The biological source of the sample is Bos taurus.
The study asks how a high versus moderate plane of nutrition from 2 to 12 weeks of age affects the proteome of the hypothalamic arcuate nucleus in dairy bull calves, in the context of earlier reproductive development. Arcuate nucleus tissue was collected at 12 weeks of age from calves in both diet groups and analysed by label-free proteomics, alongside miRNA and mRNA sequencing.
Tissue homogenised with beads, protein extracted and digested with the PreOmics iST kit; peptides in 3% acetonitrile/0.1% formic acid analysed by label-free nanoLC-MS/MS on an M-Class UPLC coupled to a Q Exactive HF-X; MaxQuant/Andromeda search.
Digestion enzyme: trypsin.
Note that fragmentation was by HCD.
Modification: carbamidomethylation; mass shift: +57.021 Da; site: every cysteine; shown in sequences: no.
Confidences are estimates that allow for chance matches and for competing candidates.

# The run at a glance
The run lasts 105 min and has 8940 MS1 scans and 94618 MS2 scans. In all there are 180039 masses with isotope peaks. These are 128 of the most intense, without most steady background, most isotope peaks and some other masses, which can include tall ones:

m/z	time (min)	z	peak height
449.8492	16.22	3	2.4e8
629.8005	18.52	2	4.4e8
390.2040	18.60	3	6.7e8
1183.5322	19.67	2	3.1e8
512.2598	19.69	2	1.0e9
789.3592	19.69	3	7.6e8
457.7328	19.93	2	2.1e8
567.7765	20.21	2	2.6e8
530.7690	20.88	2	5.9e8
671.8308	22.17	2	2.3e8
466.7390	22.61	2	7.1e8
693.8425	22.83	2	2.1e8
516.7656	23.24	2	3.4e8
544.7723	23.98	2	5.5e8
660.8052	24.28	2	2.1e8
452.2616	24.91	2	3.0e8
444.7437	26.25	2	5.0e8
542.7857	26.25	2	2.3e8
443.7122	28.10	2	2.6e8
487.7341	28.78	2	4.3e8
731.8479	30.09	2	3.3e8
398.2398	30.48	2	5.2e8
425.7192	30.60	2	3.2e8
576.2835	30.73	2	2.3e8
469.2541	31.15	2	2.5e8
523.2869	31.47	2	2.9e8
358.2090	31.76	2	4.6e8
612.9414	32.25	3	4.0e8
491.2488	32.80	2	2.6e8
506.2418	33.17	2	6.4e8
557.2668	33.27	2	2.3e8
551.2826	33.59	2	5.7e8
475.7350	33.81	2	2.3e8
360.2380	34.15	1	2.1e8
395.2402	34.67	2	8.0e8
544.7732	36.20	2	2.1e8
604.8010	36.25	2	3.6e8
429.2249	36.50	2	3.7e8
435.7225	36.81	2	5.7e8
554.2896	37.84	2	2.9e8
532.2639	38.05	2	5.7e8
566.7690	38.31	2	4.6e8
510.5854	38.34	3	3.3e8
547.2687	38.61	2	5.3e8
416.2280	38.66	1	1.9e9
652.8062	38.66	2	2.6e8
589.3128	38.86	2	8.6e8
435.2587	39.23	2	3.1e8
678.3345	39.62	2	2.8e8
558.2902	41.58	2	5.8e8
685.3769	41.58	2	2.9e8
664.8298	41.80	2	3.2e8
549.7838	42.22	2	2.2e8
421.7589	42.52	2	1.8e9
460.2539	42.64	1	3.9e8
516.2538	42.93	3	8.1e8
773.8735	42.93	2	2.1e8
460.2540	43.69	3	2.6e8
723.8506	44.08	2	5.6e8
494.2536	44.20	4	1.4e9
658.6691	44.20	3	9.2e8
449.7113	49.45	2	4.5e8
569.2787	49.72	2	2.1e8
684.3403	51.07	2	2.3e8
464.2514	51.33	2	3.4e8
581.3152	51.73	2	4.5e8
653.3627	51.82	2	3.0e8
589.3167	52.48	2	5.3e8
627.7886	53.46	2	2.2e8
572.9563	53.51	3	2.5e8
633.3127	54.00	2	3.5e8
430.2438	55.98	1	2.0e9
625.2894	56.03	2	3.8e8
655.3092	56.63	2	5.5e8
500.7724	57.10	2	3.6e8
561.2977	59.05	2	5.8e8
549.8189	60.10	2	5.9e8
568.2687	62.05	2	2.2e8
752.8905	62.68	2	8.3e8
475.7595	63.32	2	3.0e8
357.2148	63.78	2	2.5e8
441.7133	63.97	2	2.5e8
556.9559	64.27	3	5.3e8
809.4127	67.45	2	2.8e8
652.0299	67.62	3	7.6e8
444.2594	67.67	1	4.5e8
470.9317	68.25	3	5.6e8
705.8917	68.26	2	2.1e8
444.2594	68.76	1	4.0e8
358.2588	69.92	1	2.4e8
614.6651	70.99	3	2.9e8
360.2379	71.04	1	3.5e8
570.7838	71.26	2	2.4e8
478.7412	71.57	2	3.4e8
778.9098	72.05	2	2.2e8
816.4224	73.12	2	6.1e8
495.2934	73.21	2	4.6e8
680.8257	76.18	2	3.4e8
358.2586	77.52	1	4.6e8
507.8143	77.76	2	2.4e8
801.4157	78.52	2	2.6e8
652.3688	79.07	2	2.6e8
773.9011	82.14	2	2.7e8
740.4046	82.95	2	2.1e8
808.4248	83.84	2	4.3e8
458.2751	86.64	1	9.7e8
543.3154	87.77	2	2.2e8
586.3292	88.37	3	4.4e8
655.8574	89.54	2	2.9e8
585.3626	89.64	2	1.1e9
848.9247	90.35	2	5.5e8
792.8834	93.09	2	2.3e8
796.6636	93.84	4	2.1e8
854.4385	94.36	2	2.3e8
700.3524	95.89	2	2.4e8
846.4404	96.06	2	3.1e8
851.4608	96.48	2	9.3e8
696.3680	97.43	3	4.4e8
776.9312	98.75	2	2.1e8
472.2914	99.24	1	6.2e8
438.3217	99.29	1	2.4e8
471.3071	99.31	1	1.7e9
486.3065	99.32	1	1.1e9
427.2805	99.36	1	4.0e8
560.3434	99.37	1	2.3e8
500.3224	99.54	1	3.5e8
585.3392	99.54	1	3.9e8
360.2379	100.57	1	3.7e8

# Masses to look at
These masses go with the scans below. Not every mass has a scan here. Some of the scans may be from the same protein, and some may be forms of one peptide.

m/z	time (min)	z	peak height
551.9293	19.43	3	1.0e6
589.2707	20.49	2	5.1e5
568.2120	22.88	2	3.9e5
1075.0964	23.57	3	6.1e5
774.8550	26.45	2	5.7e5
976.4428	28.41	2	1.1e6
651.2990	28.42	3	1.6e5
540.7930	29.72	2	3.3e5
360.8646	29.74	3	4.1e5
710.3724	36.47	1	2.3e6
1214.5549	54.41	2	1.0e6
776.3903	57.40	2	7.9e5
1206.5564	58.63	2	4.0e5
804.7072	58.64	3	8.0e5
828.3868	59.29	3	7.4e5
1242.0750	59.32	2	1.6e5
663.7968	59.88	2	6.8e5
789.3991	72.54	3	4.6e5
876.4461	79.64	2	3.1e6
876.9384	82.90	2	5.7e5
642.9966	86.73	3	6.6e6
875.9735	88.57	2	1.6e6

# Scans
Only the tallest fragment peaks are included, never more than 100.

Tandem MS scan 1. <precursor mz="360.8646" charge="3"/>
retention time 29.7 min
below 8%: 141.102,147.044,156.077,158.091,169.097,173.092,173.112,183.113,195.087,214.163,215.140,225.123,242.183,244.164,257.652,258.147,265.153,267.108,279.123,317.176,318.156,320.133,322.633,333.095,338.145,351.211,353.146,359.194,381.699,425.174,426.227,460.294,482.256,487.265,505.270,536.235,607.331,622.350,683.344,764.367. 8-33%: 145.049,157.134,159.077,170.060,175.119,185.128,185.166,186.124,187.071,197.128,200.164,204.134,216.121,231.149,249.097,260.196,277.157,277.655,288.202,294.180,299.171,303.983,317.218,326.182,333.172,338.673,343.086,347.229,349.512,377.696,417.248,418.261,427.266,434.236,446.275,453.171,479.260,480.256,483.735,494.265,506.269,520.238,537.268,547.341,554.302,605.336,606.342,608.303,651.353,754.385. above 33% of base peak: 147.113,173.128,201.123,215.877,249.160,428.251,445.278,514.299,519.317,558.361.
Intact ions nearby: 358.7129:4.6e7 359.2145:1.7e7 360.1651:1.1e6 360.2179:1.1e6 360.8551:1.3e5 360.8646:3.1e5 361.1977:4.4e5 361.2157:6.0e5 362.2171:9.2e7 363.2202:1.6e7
Proposed peptide: NVIAEHEIR - 90%
From: Ankyrin repeat and SAM domain-containing protein 1A (ANKS1A, A0A3Q1MSQ6)
Ions assigned:
- 158.09: y1-NH3
- 175.12: y1
- 186.12: a2
- 277.66: y4^2+
- 288.20: y2
- 333.17: y5-H2O^2+
- 377.70: y6^2+
- 417.25: y3
- 434.24: y7^2+
- 554.30: y4
- 683.34: y5
- 754.39: y6

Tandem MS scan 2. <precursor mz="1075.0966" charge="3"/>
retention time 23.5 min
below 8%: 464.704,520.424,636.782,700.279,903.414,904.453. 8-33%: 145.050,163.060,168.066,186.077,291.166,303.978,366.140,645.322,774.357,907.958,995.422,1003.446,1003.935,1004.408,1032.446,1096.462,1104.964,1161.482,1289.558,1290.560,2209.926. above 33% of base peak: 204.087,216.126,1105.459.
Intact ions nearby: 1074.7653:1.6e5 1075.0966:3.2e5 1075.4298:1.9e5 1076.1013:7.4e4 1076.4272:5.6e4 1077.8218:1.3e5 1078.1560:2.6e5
Proposed peptide: EN(+1216.42)GTDTVQEEEEGPAEGSK selected as M+1 - 90%
From: Hypoxia up-regulated protein 1 (HYOU1, A0A3Q1MJM1)
Ions assigned:
- 168.07: HexNAc-2H2O oxonium
- 186.08: HexNAc-H2O oxonium
- 204.09: HexNAc oxonium
- 291.17: y3
- 366.14: HexHexNAc oxonium
- 645.32: y7
- 700.28: b7-NH3
- 774.36: y8
- 903.41: y9
- 1003.45: Y0^2+
- 1032.45: y10
- 1104.96: Y1^2+
- 1105.46: Y1^2+ 13C
- 1161.48: y11
- 1289.56: y12
- 1290.56: y12 13C

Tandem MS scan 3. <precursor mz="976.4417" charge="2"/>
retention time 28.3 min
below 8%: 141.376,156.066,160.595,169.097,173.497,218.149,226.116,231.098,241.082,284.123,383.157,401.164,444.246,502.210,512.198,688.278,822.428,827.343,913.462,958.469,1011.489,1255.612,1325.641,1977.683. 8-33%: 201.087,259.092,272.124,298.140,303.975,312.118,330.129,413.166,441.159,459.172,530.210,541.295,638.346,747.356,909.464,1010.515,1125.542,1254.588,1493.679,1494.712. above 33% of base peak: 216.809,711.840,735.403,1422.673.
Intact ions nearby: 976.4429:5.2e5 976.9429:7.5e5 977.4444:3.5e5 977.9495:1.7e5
Proposed peptide: EEAEAPAEDTSSPPPPEAK - 99%
From: Hypoxia up-regulated protein 1 (HYOU1, A0A3Q1MJM1)
Ions assigned:
- 169.10: int AP
- 201.09: int EA
- 218.15: y2
- 231.10: a2
- 241.08: b2-H2O
- 259.09: b2
- 272.12: int AEA
- 298.14: int EAP
- 312.12: b3-H2O
- 330.13: b3
- 401.16: int EAEA
- 413.17: int PAED
- 441.16: b4-H2O
- 444.25: y4
- 459.17: b4
- 512.20: b5-H2O
- 530.21: b5
- 541.30: y5
- 638.35: y6
- 711.84: y14^2+
- 735.40: y7
- 747.36: y15^2+
- 822.43: y8
- 827.34: b8
- 909.46: y9
- 1010.52: y10
- 1125.54: y11
- 1254.59: y12
- 1422.67: y14

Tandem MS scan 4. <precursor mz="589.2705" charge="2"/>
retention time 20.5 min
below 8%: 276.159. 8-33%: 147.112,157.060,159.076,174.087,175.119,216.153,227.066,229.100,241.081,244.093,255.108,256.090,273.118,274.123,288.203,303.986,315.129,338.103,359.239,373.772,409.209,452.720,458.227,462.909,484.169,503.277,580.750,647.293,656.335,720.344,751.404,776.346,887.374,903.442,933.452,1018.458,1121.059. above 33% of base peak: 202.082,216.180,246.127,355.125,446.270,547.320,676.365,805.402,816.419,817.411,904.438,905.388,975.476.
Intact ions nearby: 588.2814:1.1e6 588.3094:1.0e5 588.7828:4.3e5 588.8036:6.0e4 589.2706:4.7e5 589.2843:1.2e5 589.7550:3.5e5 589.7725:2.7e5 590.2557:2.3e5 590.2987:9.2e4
Proposed peptide: EDQEETSAIR - 99%
From: SEC24 homolog D, COPII coat complex component (SEC24D, A0AAA9TZY5)
Ions assigned:
- 175.12: y1
- 227.07: b2-H2O
- 288.20: y2
- 355.13: b3-H2O
- 359.24: y3
- 446.27: y4
- 458.23: y8-H2O^2+
- 484.17: b4-H2O
- 547.32: y5
- 580.75: prec-NH3^2+
- 676.37: y6
- 805.40: y7
- 933.45: y8

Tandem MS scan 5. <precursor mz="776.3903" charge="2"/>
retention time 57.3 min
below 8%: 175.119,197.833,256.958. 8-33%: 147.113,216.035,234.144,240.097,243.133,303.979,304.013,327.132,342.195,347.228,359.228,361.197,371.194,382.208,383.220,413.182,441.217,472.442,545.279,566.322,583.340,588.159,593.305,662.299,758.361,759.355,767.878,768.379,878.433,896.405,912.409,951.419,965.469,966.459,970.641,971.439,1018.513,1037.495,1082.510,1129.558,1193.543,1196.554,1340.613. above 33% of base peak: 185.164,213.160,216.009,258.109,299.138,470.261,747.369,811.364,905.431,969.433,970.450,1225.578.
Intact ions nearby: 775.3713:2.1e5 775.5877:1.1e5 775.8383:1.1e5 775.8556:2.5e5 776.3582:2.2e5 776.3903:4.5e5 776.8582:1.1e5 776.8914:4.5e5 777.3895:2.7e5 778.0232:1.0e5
Proposed peptide: VIEQLGTPSADFM(+15.99)K - 99%
From: Stress-activated protein kinase JNK (MAPK9, A0A3Q1LJU7)
Ions assigned:
- 147.11: y1
- 185.16: a2
- 213.16: b2
- 371.19: int IEQ
- 441.22: y3
- 470.26: b4
- 566.32: b5-NH3
- 583.34: b5
- 747.37: y7-CH4SO
- 767.88: prec-NH3^2+
- 768.38: prec-NH3^2+ 13C
- 811.36: y7
- 905.43: y9-CH4SO
- 912.41: y8
- 951.42: y9-H2O
- 969.43: y9
- 1018.51: y10-CH4SO
- 1082.51: y10
- 1193.54: y11-NH3

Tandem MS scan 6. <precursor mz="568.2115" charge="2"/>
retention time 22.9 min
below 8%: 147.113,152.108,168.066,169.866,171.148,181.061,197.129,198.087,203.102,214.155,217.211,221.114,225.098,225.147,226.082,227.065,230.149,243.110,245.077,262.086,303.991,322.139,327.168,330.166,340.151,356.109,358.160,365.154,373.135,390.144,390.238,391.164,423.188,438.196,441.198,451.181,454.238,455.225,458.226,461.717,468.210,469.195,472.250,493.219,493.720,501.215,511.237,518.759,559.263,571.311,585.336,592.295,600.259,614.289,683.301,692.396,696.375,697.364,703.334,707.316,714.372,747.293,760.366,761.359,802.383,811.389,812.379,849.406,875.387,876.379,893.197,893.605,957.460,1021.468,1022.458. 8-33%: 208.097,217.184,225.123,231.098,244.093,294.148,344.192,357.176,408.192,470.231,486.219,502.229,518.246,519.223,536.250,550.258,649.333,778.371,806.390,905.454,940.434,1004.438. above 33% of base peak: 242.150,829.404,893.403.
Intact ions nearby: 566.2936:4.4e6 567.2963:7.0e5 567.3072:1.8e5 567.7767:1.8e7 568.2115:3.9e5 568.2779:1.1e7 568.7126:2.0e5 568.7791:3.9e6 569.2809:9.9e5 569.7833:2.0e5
Proposed peptide: none found

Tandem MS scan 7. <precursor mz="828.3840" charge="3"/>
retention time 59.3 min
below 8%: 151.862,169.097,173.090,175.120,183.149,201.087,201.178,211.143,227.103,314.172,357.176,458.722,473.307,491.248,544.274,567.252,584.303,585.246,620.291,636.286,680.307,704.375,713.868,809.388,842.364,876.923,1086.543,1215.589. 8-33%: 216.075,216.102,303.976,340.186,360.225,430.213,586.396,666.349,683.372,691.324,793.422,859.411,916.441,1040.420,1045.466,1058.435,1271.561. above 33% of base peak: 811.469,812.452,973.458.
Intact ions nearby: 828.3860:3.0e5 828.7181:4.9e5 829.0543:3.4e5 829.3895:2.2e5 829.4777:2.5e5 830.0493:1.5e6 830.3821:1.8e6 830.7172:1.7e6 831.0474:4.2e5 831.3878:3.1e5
Proposed peptide: ETAGPEAADSEPLELGGPAAESEQK - 90%
From: Hypoxia up-regulated protein 1 (HYOU1, A0A3Q1MJM1)
Ions assigned:
- 340.19: int EPL
- 357.18: int ELGG
- 430.21: y8^2+
- 458.72: y9^2+
- 491.25: y4
- 567.25: b6-H2O
- 585.25: b6
- 620.29: y5
- 691.32: y6
- 842.36: b9
- 859.41: y8
- 916.44: y9
- 973.46: y10
- 1040.42: b11-H2O
- 1058.44: b11
- 1086.54: y11
- 1215.59: y12

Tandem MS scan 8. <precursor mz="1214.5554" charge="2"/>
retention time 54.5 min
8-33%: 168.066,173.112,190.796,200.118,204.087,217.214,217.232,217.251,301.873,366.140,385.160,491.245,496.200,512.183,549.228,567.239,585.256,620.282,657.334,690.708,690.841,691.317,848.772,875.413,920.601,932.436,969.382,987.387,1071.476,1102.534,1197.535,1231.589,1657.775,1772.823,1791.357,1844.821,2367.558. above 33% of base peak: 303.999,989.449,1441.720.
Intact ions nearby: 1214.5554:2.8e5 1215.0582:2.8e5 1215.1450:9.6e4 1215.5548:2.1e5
Proposed peptide: ETGPEAADSEPLELGGP(+15.99)AAESEQK - 75%
From: a variant or close relative of Hypoxia up-regulated protein 1 (HYOU1, A0A3Q1MJM1), if the peptide is right
Ions assigned:
- 491.25: y4
- 496.20: b5-H2O
- 567.24: b6-H2O
- 585.26: b6
- 620.28: y5
- 691.32: y6
- 875.41: y8
- 932.44: y9
- 969.38: b10-H2O
- 987.39: b10
- 989.45: y10
- 1102.53: y11
- 1197.54: b12
- 1231.59: y12
- 1441.72: y14
- 1657.78: y16
- 1772.82: y17

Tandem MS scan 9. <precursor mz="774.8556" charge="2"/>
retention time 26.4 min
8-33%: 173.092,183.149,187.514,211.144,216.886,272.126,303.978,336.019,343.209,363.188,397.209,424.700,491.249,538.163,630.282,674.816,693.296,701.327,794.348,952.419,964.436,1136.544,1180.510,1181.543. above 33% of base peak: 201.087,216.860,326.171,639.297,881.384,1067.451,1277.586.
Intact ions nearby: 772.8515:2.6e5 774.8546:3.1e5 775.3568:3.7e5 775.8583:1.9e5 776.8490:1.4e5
Proposed peptide: AEAPLN(+0.98)ASTSDQSEK - 99%
From: Hypoxia up-regulated protein 1 (HYOU1, A0A3Q1MJM1)
Ions assigned:
- 173.09: a2
- 183.15: int PL-CO
- 201.09: b2
- 211.14: int PL
- 272.13: b3
- 326.17: int PLN(+0.98)
- 363.19: y3
- 397.21: int APLN(+0.98)
- 491.25: y4
- 639.30: y12^2+
- 674.82: y13^2+
- 794.35: y7
- 881.38: y8
- 952.42: y9
- 1067.45: y10
- 1277.59: y12

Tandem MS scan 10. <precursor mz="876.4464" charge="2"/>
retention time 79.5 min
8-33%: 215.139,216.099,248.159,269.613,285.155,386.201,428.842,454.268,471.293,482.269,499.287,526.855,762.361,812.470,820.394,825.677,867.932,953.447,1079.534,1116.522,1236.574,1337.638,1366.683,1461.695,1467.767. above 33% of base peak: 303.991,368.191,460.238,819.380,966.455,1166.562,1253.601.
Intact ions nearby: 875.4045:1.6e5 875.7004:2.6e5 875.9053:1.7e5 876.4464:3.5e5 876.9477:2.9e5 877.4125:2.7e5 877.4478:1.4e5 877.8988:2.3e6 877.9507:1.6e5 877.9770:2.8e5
Proposed peptide: LGNTISSLFGGGSTPDTK - 99%
From: Hypoxia up-regulated protein 1 (HYOU1, A0A3Q1MJM1)
Ions assigned:
- 215.14: int TI
- 216.10: int NT
- 248.16: y2
- 285.16: b3
- 368.19: b4-H2O
- 386.20: b4
- 460.24: y4
- 471.29: a5
- 499.29: b5
- 762.36: y8
- 819.38: y9
- 867.93: prec-NH3^2+
- 966.46: y10
- 1079.53: y11
- 1166.56: y12
- 1236.57: y13-NH3
- 1253.60: y13
- 1366.68: y14

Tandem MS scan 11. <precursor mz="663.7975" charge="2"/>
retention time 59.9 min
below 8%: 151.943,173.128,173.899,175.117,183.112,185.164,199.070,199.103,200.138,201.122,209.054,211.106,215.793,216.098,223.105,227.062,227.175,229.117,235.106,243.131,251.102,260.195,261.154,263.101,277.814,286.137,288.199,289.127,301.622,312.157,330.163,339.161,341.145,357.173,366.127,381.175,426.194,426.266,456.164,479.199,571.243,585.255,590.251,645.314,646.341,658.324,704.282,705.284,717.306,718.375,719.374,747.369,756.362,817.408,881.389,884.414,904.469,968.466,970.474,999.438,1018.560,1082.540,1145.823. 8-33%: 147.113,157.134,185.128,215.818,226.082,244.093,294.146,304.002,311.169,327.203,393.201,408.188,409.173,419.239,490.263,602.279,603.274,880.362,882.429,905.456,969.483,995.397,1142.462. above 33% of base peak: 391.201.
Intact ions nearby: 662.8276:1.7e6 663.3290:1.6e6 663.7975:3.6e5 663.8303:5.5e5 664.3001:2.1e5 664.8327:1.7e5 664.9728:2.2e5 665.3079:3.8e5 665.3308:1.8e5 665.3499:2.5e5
Proposed peptide: ALFDYDPNEDK - 99%
From: MAGUK p55 subfamily member 7 (MPP7, A6QQZ7)
Ions assigned:
- 147.11: y1
- 157.13: a2
- 185.13: b2
- 585.26: y5-NH3
- 602.28: y5
- 717.31: y6
- 880.36: y7
- 995.40: y8
- 1142.46: y9

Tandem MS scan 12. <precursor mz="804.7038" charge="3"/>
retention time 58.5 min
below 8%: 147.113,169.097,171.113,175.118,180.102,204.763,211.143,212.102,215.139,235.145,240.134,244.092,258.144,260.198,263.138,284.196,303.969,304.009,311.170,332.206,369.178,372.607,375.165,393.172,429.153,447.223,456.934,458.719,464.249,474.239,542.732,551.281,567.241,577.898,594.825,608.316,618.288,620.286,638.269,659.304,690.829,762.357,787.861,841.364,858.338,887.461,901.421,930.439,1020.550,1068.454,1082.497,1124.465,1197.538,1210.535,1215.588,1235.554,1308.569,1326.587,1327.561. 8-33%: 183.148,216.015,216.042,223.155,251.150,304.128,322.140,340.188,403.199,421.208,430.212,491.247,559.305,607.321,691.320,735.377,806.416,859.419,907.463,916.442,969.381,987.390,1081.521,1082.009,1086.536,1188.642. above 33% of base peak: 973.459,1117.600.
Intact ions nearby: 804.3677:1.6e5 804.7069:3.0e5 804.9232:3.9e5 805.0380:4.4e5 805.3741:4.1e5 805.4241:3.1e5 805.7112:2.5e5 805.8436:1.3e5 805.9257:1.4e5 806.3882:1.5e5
Proposed peptide: ETGPEAADSEPLELGGPAAESEQK - 99%
From: a variant or close relative of Hypoxia up-regulated protein 1 (HYOU1, A0A3Q1MJM1)
Ions assigned:
- 147.11: y1
- 212.10: int GGP
- 240.13: int PAA
- 258.14: y2-NH3
- 340.19: int EPL
- 369.18: int PEAA
- 421.21: y8-H2O^2+
- 430.21: y8^2+
- 458.72: y9^2+
- 491.25: y4
- 567.24: b6-H2O
- 620.29: y5
- 638.27: b7-H2O
- 691.32: y6
- 762.36: y7
- 858.34: b9
- 859.42: y8
- 916.44: y9
- 969.38: b10-H2O
- 973.46: y10
- 987.39: b10
- 1082.50: y22-H2O^2+
- 1086.54: y11
- 1197.54: b12
- 1215.59: y12
- 1308.57: b13-H2O
- 1326.59: b13

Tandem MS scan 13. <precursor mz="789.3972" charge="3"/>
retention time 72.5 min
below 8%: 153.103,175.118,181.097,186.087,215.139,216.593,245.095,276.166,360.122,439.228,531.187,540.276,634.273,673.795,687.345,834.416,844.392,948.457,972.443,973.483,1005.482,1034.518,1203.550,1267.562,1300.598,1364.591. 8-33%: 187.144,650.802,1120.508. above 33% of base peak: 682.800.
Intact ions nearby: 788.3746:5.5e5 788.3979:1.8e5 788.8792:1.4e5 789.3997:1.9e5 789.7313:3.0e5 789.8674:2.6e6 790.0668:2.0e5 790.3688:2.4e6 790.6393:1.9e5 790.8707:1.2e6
Proposed peptide: GQIPPLVTTDCVIQDQGNASPR - 60%
From: SEC24 homolog D, COPII coat complex component (SEC24D, A0AAA9TZY5), if the peptide is right
Ions assigned:
- 175.12: y1
- 186.09: b2
- 844.39: y8
- 972.44: y9
- 1034.52: y19^2+
Probably mixed in: TIPM(+15.99)DGNFFTYTR, 2+, precursor 789.87. Ions: b2 215.14, y2 276.17, y3 439.23, y4 540.28, y5 687.35, y6 834.42, y7 948.46, y8 1005.48, y9 1120.51, y11 1364.59

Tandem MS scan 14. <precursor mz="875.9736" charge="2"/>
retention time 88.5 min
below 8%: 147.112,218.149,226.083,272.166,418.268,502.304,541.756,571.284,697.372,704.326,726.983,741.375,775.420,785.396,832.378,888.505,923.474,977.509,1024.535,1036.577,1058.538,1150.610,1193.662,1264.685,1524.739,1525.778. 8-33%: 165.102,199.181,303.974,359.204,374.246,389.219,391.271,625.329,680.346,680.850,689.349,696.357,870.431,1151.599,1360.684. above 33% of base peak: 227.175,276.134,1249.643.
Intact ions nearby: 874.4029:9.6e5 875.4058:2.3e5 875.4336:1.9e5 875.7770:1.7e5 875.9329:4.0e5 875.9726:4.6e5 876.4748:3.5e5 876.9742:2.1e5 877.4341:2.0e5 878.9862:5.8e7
Proposed peptide: ILFQPQTNIYDSLAK - 99%
From: SEC24 homolog D, COPII coat complex component (SEC24D, A0AAA9TZY5)
Ions assigned:
- 147.11: y1
- 199.18: a2
- 218.15: y2
- 227.18: b2
- 276.13: int FQ
- 374.25: b3
- 389.22: int LFQ
- 418.27: y4
- 502.30: b4
- 625.33: y11^2+
- 680.35: y12-H2O^2+
- 680.85: y12-NH3^2+
- 689.35: y12^2+
- 696.36: y6
- 923.47: y8
- 1024.54: y9
- 1249.64: y11
- 1360.68: y12-NH3
- 1524.74: y13

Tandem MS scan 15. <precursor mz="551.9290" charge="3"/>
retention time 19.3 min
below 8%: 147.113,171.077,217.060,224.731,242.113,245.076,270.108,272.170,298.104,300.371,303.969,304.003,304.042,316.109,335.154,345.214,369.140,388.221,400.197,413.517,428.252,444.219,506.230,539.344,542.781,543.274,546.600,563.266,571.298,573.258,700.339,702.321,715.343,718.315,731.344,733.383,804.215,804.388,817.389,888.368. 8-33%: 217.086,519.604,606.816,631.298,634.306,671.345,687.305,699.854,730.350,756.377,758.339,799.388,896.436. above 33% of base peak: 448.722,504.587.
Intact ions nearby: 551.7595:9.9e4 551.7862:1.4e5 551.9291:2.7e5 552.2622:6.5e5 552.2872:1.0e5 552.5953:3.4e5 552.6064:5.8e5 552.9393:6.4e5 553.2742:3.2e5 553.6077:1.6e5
Proposed peptide: REAGSEGAPPAPEEEK - 90%
From: Hypoxia up-regulated protein 1 (HYOU1, A0A3Q1MJM1)
Ions assigned:
- 147.11: y1
- 335.15: b7-H2O^2+
- 400.20: y7^2+
- 448.72: y8^2+
- 631.30: y5
- 687.31: b7
- 702.32: y6
- 730.35: a8
- 758.34: b8
- 799.39: y7
- 896.44: y8

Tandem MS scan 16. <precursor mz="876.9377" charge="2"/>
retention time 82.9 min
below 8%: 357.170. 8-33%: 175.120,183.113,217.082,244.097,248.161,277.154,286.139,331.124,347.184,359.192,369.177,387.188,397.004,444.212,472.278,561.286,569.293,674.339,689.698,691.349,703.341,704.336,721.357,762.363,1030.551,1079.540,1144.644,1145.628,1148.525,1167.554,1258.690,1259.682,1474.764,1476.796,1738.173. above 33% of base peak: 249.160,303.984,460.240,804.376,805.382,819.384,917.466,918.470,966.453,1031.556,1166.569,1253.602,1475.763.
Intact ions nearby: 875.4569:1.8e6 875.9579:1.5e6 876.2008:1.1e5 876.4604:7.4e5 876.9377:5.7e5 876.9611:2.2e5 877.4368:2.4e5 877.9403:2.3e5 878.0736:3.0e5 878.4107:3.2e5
Against scan 10, the neutral mass is about 0.98 Da heavier. The peaks in common include scan 10's y2, y4, y8, y9, y10, y11, y12 and y13. Shifted by that mass: scan 10's b3 to 286.14, b4 to 387.19.
Proposed peptide: LGN(+0.98)TISSLFGGGSTPDTK - 95%
From: Hypoxia up-regulated protein 1 (HYOU1, A0A3Q1MJM1)
Ions assigned:
- 217.08: int N(+0.98)T
- 248.16: y2
- 286.14: b3
- 359.19: a4
- 369.18: b4-H2O
- 387.19: b4
- 460.24: y4
- 561.29: y5
- 569.29: b6-H2O
- 674.34: b7
- 762.36: y8
- 819.38: y9
- 917.47: b9-NH3
- 966.45: y10
- 1079.54: y11
- 1166.57: y12
- 1253.60: y13

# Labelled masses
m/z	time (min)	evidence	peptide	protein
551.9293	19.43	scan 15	REAGSEGAPPAPEEEK	HYOU1
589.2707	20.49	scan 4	EDQEETSAIR	SEC24D
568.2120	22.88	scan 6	unknown	-
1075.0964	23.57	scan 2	EN(+1216.42)GTDTVQEEEEGPAEGSK selected as M+1	HYOU1
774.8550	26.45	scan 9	AEAPLN(+0.98)ASTSDQSEK	HYOU1
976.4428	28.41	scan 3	EEAEAPAEDTSSPPPPEAK	HYOU1
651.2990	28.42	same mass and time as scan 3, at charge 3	EEAEAPAEDTSSPPPPEAK	HYOU1
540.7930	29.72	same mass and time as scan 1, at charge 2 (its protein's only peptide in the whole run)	NVIAEHEIR	ANKS1A (rests on one peptide)
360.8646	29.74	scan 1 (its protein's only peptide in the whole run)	NVIAEHEIR	ANKS1A (rests on one peptide)
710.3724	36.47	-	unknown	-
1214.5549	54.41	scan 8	ETGPEAADSEPLELGGP(+15.99)AAESEQK (uncertain)	a variant or close relative of HYOU1, if the peptide is right
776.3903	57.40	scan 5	VIEQLGTPSADFM(+15.99)K	MAPK9
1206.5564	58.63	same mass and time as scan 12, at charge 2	ETGPEAADSEPLELGGPAAESEQK	a variant or close relative of HYOU1
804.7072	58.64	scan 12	ETGPEAADSEPLELGGPAAESEQK	a variant or close relative of HYOU1
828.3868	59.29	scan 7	ETAGPEAADSEPLELGGPAAESEQK	HYOU1
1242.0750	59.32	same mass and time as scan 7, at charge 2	ETAGPEAADSEPLELGGPAAESEQK	HYOU1
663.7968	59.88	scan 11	ALFDYDPNEDK	MPP7
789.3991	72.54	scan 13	GQIPPLVTTDCVIQDQGNASPR (uncertain)	SEC24D, if the peptide is right
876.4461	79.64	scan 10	LGNTISSLFGGGSTPDTK	HYOU1
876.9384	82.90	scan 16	LGN(+0.98)TISSLFGGGSTPDTK	HYOU1
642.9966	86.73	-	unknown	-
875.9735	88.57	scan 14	ILFQPQTNIYDSLAK	SEC24D

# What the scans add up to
- Scans 2, 3, 7, 9, 10, 12, 15 and 16: 7 peptides of Hypoxia up-regulated protein 1 (HYOU1, A0A3Q1MJM1) or of its close relatives. Scan 8 may belong here too.
- Scans 4 and 14: 2 peptides of SEC24 homolog D, COPII coat complex component (SEC24D, A0AAA9TZY5). These scans cover residues 475-484 and 609-623 of its 1045 residues. Scan 13 may belong here too.